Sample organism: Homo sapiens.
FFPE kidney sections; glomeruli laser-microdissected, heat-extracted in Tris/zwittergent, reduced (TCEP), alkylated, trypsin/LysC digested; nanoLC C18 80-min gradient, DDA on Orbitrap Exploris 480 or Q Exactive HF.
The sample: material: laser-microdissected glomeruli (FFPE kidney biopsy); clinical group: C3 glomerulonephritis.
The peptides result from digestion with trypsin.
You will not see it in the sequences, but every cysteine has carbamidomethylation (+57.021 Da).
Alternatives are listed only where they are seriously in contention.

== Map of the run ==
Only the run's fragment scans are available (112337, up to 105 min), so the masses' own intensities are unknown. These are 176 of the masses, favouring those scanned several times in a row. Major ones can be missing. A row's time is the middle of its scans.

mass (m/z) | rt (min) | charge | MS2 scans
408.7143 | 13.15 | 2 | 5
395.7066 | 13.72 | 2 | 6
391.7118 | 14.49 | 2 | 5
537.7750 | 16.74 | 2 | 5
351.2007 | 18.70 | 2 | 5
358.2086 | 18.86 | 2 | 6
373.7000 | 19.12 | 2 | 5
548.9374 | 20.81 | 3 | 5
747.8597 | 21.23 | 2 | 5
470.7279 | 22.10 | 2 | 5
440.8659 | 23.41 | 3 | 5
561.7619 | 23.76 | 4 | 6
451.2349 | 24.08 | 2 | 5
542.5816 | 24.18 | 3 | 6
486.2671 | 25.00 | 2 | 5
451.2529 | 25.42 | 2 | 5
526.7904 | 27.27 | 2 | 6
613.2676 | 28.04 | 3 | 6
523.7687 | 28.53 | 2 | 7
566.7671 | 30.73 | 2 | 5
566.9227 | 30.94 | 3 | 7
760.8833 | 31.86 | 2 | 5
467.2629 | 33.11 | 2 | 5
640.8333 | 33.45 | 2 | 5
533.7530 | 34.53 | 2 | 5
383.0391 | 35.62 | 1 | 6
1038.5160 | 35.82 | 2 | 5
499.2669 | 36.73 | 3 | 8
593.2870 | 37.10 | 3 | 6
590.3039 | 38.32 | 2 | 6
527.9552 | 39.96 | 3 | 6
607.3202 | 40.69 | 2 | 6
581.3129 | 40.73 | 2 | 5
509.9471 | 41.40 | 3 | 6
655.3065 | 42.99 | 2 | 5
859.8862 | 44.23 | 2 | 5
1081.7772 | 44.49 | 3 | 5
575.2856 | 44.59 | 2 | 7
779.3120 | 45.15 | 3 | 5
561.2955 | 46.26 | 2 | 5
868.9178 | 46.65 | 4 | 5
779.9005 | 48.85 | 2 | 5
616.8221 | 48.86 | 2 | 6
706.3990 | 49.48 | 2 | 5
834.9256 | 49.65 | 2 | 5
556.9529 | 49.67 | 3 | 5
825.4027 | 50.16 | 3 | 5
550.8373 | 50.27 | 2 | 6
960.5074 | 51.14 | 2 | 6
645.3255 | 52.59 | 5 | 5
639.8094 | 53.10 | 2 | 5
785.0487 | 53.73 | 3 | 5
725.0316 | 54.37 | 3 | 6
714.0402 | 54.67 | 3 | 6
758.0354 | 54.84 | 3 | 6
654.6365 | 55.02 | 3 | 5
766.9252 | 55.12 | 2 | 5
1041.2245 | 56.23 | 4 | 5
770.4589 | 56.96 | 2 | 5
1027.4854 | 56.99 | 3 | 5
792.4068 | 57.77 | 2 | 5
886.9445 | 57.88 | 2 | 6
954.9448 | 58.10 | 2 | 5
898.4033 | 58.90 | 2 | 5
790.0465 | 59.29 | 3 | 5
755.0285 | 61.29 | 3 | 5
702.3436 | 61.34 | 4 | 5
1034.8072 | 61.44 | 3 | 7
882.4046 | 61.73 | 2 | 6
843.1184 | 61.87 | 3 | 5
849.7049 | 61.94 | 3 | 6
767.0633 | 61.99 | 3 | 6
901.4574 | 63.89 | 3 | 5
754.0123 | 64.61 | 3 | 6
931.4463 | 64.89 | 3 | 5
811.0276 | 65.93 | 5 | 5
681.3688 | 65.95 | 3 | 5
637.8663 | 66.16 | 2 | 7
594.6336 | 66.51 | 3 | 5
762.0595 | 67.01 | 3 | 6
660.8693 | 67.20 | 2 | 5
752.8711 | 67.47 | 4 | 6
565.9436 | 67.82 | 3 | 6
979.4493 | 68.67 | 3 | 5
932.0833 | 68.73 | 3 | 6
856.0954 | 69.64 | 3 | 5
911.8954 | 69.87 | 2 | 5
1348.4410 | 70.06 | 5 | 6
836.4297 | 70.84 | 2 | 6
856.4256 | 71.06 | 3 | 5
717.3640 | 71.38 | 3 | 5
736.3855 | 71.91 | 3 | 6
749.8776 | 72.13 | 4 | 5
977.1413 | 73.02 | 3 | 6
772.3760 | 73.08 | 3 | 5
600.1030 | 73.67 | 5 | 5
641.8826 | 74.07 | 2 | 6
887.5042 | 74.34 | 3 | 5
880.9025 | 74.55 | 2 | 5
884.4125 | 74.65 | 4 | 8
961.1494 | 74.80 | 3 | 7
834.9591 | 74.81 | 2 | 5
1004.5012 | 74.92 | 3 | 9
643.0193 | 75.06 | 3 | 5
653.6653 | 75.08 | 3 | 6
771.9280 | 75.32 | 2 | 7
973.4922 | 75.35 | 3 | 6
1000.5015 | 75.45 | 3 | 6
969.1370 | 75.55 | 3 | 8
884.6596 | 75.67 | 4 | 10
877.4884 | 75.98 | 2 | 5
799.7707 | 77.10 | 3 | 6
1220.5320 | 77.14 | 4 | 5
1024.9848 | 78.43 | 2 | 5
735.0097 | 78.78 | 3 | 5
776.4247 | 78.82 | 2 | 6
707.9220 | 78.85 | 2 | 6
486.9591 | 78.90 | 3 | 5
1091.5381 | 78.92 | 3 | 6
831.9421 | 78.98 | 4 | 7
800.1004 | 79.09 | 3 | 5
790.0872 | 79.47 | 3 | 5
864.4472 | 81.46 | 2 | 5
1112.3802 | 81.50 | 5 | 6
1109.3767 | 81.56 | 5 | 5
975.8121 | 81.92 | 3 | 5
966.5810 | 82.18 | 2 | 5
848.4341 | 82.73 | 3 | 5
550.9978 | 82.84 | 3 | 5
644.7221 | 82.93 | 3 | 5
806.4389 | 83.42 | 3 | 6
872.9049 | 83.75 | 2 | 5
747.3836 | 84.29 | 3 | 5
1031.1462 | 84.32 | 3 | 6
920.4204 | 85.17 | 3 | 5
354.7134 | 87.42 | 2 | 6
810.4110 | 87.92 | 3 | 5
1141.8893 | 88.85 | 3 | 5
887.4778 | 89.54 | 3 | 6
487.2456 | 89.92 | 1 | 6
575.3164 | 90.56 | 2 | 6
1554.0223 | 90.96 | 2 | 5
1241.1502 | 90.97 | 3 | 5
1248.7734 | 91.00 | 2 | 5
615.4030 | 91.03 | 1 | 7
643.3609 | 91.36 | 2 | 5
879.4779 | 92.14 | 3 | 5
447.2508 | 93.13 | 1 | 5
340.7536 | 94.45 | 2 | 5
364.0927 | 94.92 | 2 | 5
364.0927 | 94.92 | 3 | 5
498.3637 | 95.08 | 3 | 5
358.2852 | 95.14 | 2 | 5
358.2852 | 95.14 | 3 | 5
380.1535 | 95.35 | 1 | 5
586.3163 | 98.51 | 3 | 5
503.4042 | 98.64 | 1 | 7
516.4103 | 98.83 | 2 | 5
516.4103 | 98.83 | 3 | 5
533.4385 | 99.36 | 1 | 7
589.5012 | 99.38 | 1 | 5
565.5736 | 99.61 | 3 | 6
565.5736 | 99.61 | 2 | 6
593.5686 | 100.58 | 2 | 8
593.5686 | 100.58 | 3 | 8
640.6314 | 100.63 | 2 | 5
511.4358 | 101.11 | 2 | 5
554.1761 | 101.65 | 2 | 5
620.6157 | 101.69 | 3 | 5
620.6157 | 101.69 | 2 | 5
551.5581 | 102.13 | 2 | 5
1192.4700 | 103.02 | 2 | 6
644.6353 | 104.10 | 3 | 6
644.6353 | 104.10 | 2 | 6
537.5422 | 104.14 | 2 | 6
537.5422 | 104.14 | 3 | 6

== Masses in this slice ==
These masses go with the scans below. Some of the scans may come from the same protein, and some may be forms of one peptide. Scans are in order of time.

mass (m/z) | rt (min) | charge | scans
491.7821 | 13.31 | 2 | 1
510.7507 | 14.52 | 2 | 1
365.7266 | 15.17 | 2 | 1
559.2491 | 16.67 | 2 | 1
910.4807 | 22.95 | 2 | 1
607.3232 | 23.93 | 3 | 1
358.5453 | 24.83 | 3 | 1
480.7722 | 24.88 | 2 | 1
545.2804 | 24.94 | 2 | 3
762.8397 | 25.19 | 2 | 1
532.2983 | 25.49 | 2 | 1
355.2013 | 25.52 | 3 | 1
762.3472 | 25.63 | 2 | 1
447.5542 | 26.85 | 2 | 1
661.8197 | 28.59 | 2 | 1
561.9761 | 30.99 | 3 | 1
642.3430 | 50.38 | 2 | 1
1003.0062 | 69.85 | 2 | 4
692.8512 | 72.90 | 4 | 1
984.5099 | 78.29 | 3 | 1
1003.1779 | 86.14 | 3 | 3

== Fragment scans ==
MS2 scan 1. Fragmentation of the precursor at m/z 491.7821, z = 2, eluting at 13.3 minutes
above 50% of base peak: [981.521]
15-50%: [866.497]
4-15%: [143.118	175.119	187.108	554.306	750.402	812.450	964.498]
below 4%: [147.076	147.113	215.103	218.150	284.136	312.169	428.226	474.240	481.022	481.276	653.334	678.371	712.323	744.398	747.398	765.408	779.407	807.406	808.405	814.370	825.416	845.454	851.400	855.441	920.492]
Explained peaks:
  143.118 a2
  147.113 y1
  218.150 y2
  747.398 b7-H2O
  765.408 b7
  812.450 y7
Interpretation: AVTK(me)YTSAK
Chance of being right: 0.35
From: Histone H2B type 1-K (H2BC12, O60814) (or a close relative), if the peptide is right

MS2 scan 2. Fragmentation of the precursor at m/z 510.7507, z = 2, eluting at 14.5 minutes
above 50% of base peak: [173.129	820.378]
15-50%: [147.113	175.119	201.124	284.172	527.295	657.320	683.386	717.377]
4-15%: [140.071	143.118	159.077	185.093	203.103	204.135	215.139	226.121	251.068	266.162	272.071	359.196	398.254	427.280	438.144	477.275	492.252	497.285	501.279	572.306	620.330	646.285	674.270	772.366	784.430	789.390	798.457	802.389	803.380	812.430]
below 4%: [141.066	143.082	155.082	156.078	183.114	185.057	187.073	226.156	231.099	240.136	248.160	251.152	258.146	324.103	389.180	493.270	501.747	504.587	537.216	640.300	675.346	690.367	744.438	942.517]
Explained peaks:
  147.113 y1
  173.129 a2
  183.114 b2-H2O
  201.124 b2
  266.162 y2-H2O
  284.172 y2
  324.103 int YC
  438.144 int YCN
  497.285 y4
  501.747 p-H2O 2+
  537.216 int VYCN
  657.320 y5
  820.378 y6
Interpretation: TVYCNVHK
Chance of being right: 0.99
From: Transcription intermediary factor 1-beta (TRIM28, Q13263)

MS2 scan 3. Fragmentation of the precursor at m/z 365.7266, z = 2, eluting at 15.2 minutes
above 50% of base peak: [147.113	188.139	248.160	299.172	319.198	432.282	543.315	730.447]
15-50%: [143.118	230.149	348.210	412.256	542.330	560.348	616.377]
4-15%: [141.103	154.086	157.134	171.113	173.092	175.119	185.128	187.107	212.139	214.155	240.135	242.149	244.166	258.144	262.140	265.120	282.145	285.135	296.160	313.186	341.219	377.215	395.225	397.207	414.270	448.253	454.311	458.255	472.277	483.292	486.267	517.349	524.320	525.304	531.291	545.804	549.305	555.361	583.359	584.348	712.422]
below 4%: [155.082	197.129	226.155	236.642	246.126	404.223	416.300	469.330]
Explained peaks:
  147.113 y1
  187.107 y4-NH3 2+
  230.149 y2-H2O
  248.160 y2
  319.198 y3
  341.219 b3
  395.225 b4-NH3
  412.256 b4
  483.292 b5
  730.447 p
Interpretation: NLIAATK
Chance of being right: 0.40
From: Rho GTPase-activating protein 10 (ARHGAP10, A1A4S6), if the peptide is right

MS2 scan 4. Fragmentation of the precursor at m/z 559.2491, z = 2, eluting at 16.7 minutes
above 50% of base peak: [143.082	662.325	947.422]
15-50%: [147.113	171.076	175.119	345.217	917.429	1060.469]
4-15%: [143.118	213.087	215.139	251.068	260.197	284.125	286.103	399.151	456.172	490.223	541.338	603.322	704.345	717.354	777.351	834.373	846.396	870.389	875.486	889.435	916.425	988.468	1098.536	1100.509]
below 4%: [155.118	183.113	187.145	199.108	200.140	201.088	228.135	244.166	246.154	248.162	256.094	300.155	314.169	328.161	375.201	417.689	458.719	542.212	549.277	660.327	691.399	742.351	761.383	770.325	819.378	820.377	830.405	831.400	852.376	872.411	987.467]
Explained peaks:
  147.113 y1
  248.162 y2
  284.125 b3
  417.689 y7 2+
  456.172 b5
  662.325 y5
  777.351 y6
  834.373 y7
Interpretation: EGPGDHNYTK
Chance of being right: 0.40
Not ruled out: EGGPDHNYTK 0.35
Likely co-fragmented peptide: KAPDAEELDK/2 at m/z 558.28, with b2 200.140, y6 704.345, y7 819.378, y8 916.425, y9 987.467

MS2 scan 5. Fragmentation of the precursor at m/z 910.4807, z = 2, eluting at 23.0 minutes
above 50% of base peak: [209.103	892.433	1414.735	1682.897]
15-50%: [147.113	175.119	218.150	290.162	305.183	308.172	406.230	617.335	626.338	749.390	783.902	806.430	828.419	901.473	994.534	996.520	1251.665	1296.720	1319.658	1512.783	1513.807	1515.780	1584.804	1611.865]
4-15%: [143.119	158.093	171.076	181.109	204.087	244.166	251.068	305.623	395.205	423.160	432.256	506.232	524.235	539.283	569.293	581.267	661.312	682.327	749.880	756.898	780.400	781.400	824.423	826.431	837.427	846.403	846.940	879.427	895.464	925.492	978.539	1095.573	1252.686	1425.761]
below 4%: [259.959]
Explained peaks:
  143.119 imm K(ac)
  147.113 y1
  181.109 a2
  209.103 b2
  218.150 y2
  290.162 b3-H2O
  305.183 y3
  308.172 b3
  395.205 b4
  406.230 y4
  506.232 b5-H2O
  569.293 y5
  581.267 b6
  617.335 b12-H2O 2+
  626.338 b12 2+
  749.390 b14-H2O 2+
  749.880 b14-NH3 2+
  756.898 y14 2+
  806.430 y15 2+
  828.419 b16-H2O 2+
  837.427 b16 2+
  901.473 p-H2O 2+
  1251.665 b12
  1296.720 y12
  1414.735 b13
  1425.761 y13
  1512.783 y14
  1515.780 b14
  1584.804 b15-H2O
  1611.865 y15
  1682.897 y16
Interpretation: HAVSEGTKAVTK(ac)YTSAK
Chance of being right: 0.75
Not ruled out: HAVSEGTK(ac)AVTKYTSAK 0.10
From: Histone H2B type 1-K (H2BC12, O60814) (or a close relative)

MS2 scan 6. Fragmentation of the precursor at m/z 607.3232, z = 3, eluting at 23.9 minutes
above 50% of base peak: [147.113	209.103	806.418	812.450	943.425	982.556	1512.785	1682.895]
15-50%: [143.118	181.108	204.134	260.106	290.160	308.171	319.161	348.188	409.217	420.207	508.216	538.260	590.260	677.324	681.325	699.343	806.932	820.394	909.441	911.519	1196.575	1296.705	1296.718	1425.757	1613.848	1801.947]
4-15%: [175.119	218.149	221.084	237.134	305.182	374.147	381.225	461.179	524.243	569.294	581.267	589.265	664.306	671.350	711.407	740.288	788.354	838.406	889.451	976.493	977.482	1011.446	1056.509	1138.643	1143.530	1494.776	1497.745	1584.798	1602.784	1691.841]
Explained peaks:
  143.118 imm K(ac)
  147.113 y1
  181.108 a2
  209.103 b2
  218.149 y2
  290.160 b3-H2O
  305.182 y3
  308.171 b3
  524.243 b5
  569.294 y5
  581.267 b6
  664.306 b7-H2O
  1138.643 y10
  1296.718 y12
  1425.757 y13
  1494.776 y14-H2O
  1512.785 y14
  1584.798 b15-H2O
  1682.895 y16
Interpretation: HAVSEGTK(ac)AVTKYTSAK
Chance of being right: 0.45
Not ruled out: HAVSEGTKAVTK(ac)YTSAK 0.35
From: Histone H2B type 1-K (H2BC12, O60814) (or a close relative)

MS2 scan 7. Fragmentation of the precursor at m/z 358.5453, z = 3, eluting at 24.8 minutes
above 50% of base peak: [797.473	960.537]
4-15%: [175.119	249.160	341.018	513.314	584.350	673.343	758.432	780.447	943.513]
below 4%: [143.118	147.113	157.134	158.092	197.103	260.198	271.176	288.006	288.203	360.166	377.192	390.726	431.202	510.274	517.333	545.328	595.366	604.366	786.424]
Explained peaks:
  158.092 y1-NH3
  175.119 y1
  249.160 a2
  271.176 y2-NH3
  288.203 y2
  377.192 int YGR
  390.726 y7-NH3 2+
  513.314 y4
  584.350 y5
  758.432 a7
  780.447 y7-NH3
  786.424 b7
  797.473 y7
  943.513 y8-NH3
  960.537 y8
Interpretation: LYGRAPQLR
Chance of being right: 0.99
From: Protein AMBP (AMBP, P02760)

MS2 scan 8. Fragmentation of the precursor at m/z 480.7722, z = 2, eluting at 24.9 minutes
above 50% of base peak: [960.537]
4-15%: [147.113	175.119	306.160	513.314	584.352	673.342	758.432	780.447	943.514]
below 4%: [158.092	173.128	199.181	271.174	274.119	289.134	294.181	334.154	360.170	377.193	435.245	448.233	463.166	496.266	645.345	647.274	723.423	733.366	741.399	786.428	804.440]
Compared with scan 7, this peptide measures about 113.08 Da lighter. Shared peaks include that scan's y1, y4 and y5. Shifted by that mass: scan 7's b7 to 673.342 (b6 here).
Explained peaks:
  158.092 y1-NH3
  175.119 y1
  271.174 y2-NH3
  360.170 b3-NH3
  377.193 b3
  448.233 b4
  513.314 y4
  584.352 y5
  645.345 a6
  673.342 b6
  723.423 y6-NH3
  758.432 a7
  780.447 y7-NH3
  786.428 b7
  960.537 p
Interpretation: YGRAPQLR
Chance of being right: 0.98
From: Protein AMBP (AMBP, P02760)

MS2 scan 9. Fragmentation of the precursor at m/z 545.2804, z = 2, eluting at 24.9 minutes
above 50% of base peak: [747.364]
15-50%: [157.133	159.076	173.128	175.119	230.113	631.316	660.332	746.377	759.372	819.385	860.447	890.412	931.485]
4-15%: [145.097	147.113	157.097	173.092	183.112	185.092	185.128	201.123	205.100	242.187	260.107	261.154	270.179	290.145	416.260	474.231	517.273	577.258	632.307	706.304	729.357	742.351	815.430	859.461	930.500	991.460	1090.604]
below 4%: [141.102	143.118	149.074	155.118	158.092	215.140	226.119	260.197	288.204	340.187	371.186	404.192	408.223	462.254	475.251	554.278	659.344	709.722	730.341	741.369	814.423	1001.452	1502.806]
Explained peaks:
  158.092 y1-NH3
  175.119 y1
  230.113 b2
  660.332 y6
  729.357 y7-H2O
  730.341 y7-NH3
  747.364 y7
  860.447 y8
Interpretation: TQLSDVSSPR
Chance of being right: 0.75
From: Ankycorbin (RAI14, Q9P0K7), if the peptide is right

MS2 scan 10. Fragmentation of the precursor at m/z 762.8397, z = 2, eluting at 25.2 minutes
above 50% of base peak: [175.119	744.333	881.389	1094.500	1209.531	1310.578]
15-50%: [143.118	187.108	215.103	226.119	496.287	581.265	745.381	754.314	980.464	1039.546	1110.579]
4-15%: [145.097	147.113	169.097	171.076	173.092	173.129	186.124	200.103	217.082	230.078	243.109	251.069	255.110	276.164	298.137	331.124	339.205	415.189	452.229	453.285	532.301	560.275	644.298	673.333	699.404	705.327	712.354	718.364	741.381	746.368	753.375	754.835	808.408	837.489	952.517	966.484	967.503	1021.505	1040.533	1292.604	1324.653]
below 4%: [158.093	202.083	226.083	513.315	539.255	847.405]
Explained peaks:
  158.093 y1-NH3
  175.119 y1
  187.108 a2
  202.083 int N(deam)N-CO
  215.103 b2
  217.082 int TN(deam)
  230.078 int N(deam)N
  298.137 b3-H2O
  331.124 int TN(deam)N
  452.229 y3
  581.265 y4
  644.298 b6
  705.327 y11 2+
  744.333 y5
  881.389 y6
  980.464 y7
  1094.500 y8
  1209.531 y9
  1310.578 y10
Interpretation: DVTN(deam)NVHYENYR
Chance of being right: 0.99
From: Septin-7 (SEPTIN7, Q16181)

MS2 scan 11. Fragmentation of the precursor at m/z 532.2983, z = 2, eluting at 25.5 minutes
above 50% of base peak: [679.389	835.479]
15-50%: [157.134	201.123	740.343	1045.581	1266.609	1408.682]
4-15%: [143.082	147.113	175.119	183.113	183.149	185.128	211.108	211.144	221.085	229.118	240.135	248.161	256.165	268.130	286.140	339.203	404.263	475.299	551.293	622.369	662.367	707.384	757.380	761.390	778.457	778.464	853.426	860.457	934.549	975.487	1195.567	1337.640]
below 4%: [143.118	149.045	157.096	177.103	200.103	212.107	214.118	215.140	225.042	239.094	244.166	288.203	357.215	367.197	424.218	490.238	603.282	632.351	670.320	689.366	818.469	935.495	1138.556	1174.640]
Explained peaks:
  147.113 y1
  157.096 int VG
  201.123 a2
  211.108 b2-H2O
  214.118 int GVG
  229.118 b2
  256.165 int VGV
  268.130 b3-H2O
  286.140 b3
  367.197 b4-H2O
  404.263 y3
  424.218 b5-H2O
  475.299 y4
  622.369 y5
  662.367 y6-NH3
  679.389 y6
  761.390 b8
  778.457 y7
  835.479 y8
  934.549 y9
Interpretation: EVGVGFATRK
Chance of being right: 0.99
From: Fatty acid-binding protein, adipocyte (FABP4, P15090)

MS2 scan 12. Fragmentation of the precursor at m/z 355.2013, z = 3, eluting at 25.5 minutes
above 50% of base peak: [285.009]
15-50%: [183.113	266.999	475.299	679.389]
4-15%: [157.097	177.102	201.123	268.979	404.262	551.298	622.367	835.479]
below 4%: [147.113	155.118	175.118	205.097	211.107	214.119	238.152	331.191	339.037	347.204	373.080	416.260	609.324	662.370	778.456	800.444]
Same neutral mass as scan 11, at another charge and at about the same time. Recurring here: scan 11's y1, y3, y4, y5, y6, y7 and y8.
Explained peaks:
  147.113 y1
  201.123 a2
  211.107 b2-H2O
  214.119 int GVG
  238.152 y4 2+
  331.191 y6-H2O 2+
  404.262 y3
  475.299 y4
  622.367 y5
  679.389 y6
  778.456 y7
  835.479 y8
Interpretation: EVGVGFATRK
Chance of being right: 0.99
From: Fatty acid-binding protein, adipocyte (FABP4, P15090)

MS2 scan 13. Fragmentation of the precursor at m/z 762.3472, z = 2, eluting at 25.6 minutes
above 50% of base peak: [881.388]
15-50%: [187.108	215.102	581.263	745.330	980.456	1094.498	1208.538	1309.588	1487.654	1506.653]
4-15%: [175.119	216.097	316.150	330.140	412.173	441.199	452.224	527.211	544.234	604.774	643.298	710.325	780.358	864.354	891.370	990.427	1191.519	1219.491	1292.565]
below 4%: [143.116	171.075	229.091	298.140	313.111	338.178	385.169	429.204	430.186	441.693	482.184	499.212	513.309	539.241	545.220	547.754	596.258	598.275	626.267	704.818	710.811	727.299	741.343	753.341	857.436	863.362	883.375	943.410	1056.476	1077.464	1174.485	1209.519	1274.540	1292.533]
Compared with scan 10, this peptide measures about 0.98 Da lighter. Shared peaks include scan 10's b2, y1, y3, y4, y6, y7 and y8. Shifted by that mass: that scan's b6 to 643.298, y9 to 1208.538, y10 to 1309.588.
Explained peaks:
  175.119 y1
  187.108 a2
  215.102 b2
  216.097 int TN
  229.091 int NN
  298.140 b3-H2O
  316.150 b3
  330.140 int TNN
  338.178 y2
  429.204 int VTNN
  430.186 b4
  441.199 y6 2+
  452.224 y3
  527.211 b5-NH3
  539.241 y8-NH3 2+
  544.234 b5
  547.754 y8 2+
  581.263 y4
  596.258 y9-NH3 2+
  604.774 y9 2+
  626.267 b6-NH3
  643.298 b6
  727.299 y5-NH3
  753.341 p-H2O 2+
  780.358 b7
  864.354 y6-NH3
  881.388 y6
  980.456 y7
  1077.464 y8-NH3
  1094.498 y8
  1191.519 y9-NH3
  1208.538 y9
  1292.565 y10-NH3
  1309.588 y10
Interpretation: DVTNNVHYENYR
Chance of being right: 0.99
From: Septin-7 (SEPTIN7, Q16181)

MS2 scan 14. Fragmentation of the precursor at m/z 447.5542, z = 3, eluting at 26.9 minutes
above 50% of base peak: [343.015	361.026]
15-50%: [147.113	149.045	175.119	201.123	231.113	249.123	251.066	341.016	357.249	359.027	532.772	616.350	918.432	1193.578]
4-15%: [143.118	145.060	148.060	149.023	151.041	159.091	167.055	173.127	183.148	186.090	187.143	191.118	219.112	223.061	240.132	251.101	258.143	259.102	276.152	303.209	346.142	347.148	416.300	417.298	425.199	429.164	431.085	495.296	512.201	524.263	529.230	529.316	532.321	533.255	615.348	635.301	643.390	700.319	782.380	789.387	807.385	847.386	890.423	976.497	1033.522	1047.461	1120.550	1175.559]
Explained peaks:
  147.113 y1
  249.123 a2
  258.143 y2-H2O
  276.152 y2
  524.263 y9-NH3 2+
  532.772 y9 2+
  533.255 b9 2+
  789.387 y7-H2O
  807.385 y7
  847.386 b7
  1175.559 y10-H2O
  1193.578 y10
Interpretation: FETRPSEFAEK
Chance of being right: 0.80
From: G protein-regulated inducer of neurite outgrowth 3 (GPRIN3, Q6ZVF9), if the peptide is right

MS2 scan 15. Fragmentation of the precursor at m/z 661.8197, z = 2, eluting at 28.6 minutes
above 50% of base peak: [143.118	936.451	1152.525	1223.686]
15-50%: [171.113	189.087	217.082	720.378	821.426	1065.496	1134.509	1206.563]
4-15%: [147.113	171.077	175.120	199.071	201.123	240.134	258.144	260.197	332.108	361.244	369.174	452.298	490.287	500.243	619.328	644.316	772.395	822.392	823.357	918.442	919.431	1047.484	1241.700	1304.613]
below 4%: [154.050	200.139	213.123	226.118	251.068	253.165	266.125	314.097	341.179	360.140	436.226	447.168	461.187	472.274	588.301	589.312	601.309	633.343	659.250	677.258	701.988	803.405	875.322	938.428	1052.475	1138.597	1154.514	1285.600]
Explained peaks:
  143.118 a2
  147.113 y1
  171.113 b2
  189.087 int SE-CO
  199.071 int SE-H2O
  201.123 int LS
  217.082 int SE
  240.134 b3-H2O
  258.144 b3
  260.197 y2
  314.097 int SED-H2O
  332.108 int SED
  360.140 int TEE
  361.244 y3
  369.174 b4-H2O
  461.187 int TTEE
  472.274 y4-H2O
  490.287 y4
  619.328 y5
  720.378 y6
  821.426 y7
  918.442 y8-H2O
  919.431 y8-NH3
  936.451 y8
  1047.484 y9-H2O
  1065.496 y9
  1134.509 y10-H2O
  1152.525 y10
Interpretation: GLSEDTTEETLK
Chance of being right: 0.99
From: Nucleolin (NCL, P19338)

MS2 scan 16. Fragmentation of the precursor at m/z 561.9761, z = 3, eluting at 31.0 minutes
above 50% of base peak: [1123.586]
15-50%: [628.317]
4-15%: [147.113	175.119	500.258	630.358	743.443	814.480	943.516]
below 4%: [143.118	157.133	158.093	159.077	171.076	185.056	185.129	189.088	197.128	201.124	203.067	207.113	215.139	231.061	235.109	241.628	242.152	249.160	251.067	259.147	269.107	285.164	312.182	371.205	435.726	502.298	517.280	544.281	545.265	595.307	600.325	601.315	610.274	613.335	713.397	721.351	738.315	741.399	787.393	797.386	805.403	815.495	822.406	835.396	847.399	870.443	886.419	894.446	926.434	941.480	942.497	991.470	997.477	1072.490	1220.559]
Explained peaks:
  147.113 y1
  241.628 b4-H2O 2+
  285.164 b2
  371.205 b6 2+
  435.726 b7 2+
  500.258 b4
  502.298 y4
  600.325 a5
  613.335 y5-NH3
  628.317 b5
  630.358 y5
  741.399 b6
  743.443 y6
  814.480 y7
  870.443 b7
  941.480 b8
  943.516 y8
Interpretation: RQSQQLEALQQQVK
Chance of being right: 0.99
From: Ankycorbin (RAI14, Q9P0K7)

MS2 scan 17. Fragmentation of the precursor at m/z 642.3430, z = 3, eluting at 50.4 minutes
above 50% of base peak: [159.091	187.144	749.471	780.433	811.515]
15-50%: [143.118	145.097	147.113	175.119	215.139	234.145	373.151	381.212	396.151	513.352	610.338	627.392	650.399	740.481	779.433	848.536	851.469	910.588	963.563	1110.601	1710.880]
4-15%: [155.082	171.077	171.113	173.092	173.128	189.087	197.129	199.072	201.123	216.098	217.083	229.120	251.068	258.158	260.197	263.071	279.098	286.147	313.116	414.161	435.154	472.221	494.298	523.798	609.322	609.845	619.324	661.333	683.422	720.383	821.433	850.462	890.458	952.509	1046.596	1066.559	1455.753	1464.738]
Explained peaks:
  147.113 y1
  187.144 a2
  197.129 b2-H2O
  215.139 b2
  260.197 y2
  619.324 y5
  720.383 y6
  821.433 y7
  1464.738 y13
  1710.880 y15
Interpretation: TLFVK(me)GLSEDTTEETLK
Chance of being right: 0.30
Not ruled out: TLFVKGLSE(me)DTTEETLK 0.05
From: Nucleolin (NCL, P19338), if the peptide is right

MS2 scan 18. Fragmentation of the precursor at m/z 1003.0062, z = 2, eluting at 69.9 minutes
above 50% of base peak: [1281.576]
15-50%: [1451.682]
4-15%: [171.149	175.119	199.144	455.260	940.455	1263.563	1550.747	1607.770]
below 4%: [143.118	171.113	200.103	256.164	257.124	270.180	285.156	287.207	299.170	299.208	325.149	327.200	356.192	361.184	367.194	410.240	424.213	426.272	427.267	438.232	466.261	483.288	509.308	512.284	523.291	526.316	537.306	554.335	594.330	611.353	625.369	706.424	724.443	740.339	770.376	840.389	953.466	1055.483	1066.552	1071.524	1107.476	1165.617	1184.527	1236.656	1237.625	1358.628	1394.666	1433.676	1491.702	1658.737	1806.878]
Explained peaks:
  143.118 int VA-CO
  171.113 int VA
  171.149 a2
  175.119 y1
  199.144 b2
  200.103 int AQ
  257.124 int AQG
  270.180 b3
  285.156 int QGV
  299.170 int VAQ
  327.200 int GVGI
  356.192 int VAQG
  361.184 y3
  427.267 a5
  438.232 b5-NH3
  455.260 b5
  537.306 b6-NH3
  554.335 b6
  594.330 b7-NH3
  611.353 b7
  706.424 b8-H2O
  724.443 b8
  740.339 y6
  940.455 y8
  953.466 y18 2+
  1055.483 y9
  1184.527 y10
  1263.563 y11-H2O
  1281.576 y11
  1394.666 y12
  1433.676 y13-H2O
  1451.682 y13
  1550.747 y14
  1607.770 y15
  1806.878 y17
Interpretation: VVAQGVGIPEDSIFTMADR
Chance of being right: 0.99
From: Protein AMBP (AMBP, P02760)

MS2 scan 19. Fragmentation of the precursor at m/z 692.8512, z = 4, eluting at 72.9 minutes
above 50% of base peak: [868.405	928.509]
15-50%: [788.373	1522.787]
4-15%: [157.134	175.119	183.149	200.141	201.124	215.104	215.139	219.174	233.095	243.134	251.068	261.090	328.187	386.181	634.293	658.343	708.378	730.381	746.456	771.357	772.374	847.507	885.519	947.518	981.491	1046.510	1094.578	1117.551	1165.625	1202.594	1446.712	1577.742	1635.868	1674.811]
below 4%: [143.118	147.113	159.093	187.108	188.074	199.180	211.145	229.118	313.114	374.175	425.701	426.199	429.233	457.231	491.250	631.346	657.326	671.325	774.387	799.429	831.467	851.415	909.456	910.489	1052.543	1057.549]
Explained peaks:
  159.093 imm W
  175.119 y1
  183.149 int IP-CO
  187.108 int VD-CO
  201.124 int EV-CO
  211.145 int IP
  215.104 int VD
  215.139 int LT
  229.118 int EV
  233.095 a2
  243.134 int EI
  261.090 b2
  328.187 int IVD
  374.175 b3
  386.181 y6 2+
  425.701 y7-H2O 2+
  426.199 y7-NH3 2+
  457.231 int EIVD
  491.250 y8 2+
  634.293 y5
  657.326 b12-H2O 2+
  658.343 y17 3+
  771.357 y6
  788.373 b14 2+
  868.405 y7
  909.456 b8
  981.491 y8
  1046.510 b9
  1094.578 y9
  1117.551 b10
  1446.712 b13
  1674.811 b15
Interpretation: MEIVDHALHALTDEVIIPHSGWER
Chance of being right: 0.99
From: Catenin delta-1 (CTNND1, O60716)

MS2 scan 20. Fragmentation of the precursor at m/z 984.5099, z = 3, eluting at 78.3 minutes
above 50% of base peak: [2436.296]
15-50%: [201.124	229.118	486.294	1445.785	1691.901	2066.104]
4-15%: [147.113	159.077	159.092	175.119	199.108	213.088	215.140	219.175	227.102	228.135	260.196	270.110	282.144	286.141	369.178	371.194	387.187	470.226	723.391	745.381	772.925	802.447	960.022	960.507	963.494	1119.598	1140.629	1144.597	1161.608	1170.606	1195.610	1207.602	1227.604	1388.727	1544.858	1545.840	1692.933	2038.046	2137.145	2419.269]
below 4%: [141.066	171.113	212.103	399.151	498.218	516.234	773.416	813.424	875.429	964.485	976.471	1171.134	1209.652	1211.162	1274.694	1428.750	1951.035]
Explained peaks:
  141.066 int GT-H2O
  147.113 y1
  159.077 int GT
  171.113 int PT-CO
  199.108 int PT
  201.124 a2
  227.102 int EP
  228.135 int NL
  229.118 b2
  260.196 y2
  286.141 b3
  369.178 b4-H2O
  371.194 int PTTA
  387.187 b4
  486.294 y4
  498.218 b5-H2O
  516.234 b5
  723.391 y13 2+
  772.925 y14 2+
  960.022 y17 2+
  1119.598 y20 2+
  1144.597 y10-NH3
  1161.608 y10
  1209.652 y22-H2O 2+
  1274.694 y11
  1388.727 y12
  1428.750 y13-NH3
  1445.785 y13
  1544.858 y14
  1691.901 y15
  2066.104 y18
  2137.145 y19
  2419.269 y22-NH3
  2436.296 y22
Interpretation: VEGTEPTTAFNLFVGNLNFNK(me)SAPELK
Chance of being right: 0.80
From: Nucleolin (NCL, P19338), if the peptide is right

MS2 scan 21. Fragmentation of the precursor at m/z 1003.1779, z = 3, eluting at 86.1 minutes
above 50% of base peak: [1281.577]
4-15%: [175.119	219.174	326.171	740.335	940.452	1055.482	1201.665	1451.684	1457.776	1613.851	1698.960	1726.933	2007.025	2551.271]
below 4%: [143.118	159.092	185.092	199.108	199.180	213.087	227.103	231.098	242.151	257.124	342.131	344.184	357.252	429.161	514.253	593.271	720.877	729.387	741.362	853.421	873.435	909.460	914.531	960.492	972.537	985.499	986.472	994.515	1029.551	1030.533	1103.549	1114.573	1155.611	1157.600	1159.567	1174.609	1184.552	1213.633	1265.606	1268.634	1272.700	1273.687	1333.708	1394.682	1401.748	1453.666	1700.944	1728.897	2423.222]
Relative to scan 18, this peptide measures about 1002.51 Da heavier. The peaks in common include that scan's y1, y6, y8, y9, y11, y12 and y13. Shifted by that mass: that scan's b2 to 1201.665 (b10 here), b3 to 1272.700 (b11 here), b5 to 1457.776 (b13 here), b7 to 1613.851 (b15 here), b8 to 1726.933 (b16 here).
Explained peaks:
  175.119 y1
  199.108 int PE-CO
  213.087 b2-H2O
  227.103 int PE
  231.098 b2
  242.151 int LQ
  257.124 int AQG
  326.171 b3-H2O
  342.131 int PED
  344.184 b3
  429.161 int PEDS
  593.271 y5
  720.877 b13-NH3 2+
  729.387 b13 2+
  740.335 y6
  853.421 y7
  940.452 y8
  985.499 b8-H2O
  1055.482 y9
  1201.665 b10
  1272.700 b11
  1281.577 y11
  1394.682 y12
  1451.684 y13
  1457.776 b13
  1613.851 b15
  1698.960 a16
  1726.933 b16
  2423.222 y22
  2551.271 y23
Interpretation: ETLLQDFRVVAQGVGIPEDSIFTMADR
Chance of being right: 0.99
From: Protein AMBP (AMBP, P02760)

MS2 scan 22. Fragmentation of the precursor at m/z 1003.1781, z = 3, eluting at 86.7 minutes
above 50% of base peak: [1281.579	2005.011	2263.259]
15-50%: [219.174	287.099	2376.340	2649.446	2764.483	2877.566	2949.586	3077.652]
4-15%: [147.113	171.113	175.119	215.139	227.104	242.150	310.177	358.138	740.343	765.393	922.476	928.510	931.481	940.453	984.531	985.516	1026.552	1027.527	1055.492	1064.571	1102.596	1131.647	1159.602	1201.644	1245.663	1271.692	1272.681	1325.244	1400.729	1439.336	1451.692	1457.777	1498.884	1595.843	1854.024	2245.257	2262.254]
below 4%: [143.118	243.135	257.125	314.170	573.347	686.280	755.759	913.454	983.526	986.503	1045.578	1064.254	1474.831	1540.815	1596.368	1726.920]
The same precursor as scan 21. The peaks in common include scan 21's b13, b16, y1, y6, y8, y9, y11 and y13.
Explained peaks:
  175.119 y1
  257.125 int AQG
  740.343 y6
  940.453 y8
  985.516 b8-H2O
  986.503 b8-NH3
  1055.492 y9
  1102.596 b9
  1201.644 b10
  1272.681 b11
  1281.579 y11
  1400.729 b12
  1451.692 y13
  1457.777 b13
  1595.843 b15-H2O
  1726.920 b16
  2005.011 y19
Interpretation: ETLLQDFRVVAQGVGIPEDSIFTMADR
Chance of being right: 0.90
From: Protein AMBP (AMBP, P02760)

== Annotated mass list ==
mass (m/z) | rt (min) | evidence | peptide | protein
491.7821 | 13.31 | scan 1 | AVTK(me)YTSAK (only a guess) | H2BC12 (or a close relative), if the peptide is right
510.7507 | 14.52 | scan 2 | TVYCNVHK | TRIM28
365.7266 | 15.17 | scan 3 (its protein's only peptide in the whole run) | NLIAATK (only a guess) | ARHGAP10, if the peptide is right (rests on one peptide)
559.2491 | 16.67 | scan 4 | EGPGDHNYTK (only a guess) | -
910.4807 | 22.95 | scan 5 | HAVSEGTKAVTK(ac)YTSAK (site uncertain) | H2BC12 (or a close relative)
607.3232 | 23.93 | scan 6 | HAVSEGTK(ac)AVTKYTSAK (site uncertain) | H2BC12 (or a close relative)
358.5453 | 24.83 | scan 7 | LYGRAPQLR | AMBP
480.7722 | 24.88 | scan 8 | YGRAPQLR | AMBP
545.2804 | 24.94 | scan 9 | TQLSDVSSPR (uncertain) | RAI14, if the peptide is right
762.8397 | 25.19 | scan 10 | DVTN(deam)NVHYENYR | SEPTIN7
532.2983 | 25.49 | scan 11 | EVGVGFATRK | FABP4
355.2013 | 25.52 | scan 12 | EVGVGFATRK | FABP4
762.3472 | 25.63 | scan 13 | DVTNNVHYENYR | SEPTIN7
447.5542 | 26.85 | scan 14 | FETRPSEFAEK (uncertain) | GPRIN3, if the peptide is right
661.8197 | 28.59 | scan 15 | GLSEDTTEETLK | NCL
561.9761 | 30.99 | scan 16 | RQSQQLEALQQQVK | RAI14
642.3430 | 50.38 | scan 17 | TLFVK(me)GLSEDTTEETLK (only a guess) | NCL, if the peptide is right
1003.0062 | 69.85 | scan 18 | VVAQGVGIPEDSIFTMADR | AMBP
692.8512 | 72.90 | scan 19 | MEIVDHALHALTDEVIIPHSGWER | CTNND1
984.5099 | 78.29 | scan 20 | VEGTEPTTAFNLFVGNLNFNK(me)SAPELK (uncertain) | NCL, if the peptide is right
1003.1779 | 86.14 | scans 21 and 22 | ETLLQDFRVVAQGVGIPEDSIFTMADR | AMBP

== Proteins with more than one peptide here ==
- Scans 7, 8, 18, 21 and 22: 4 peptides of Protein AMBP (AMBP, P02760). These scans cover residues 150-185 of its 352 residues.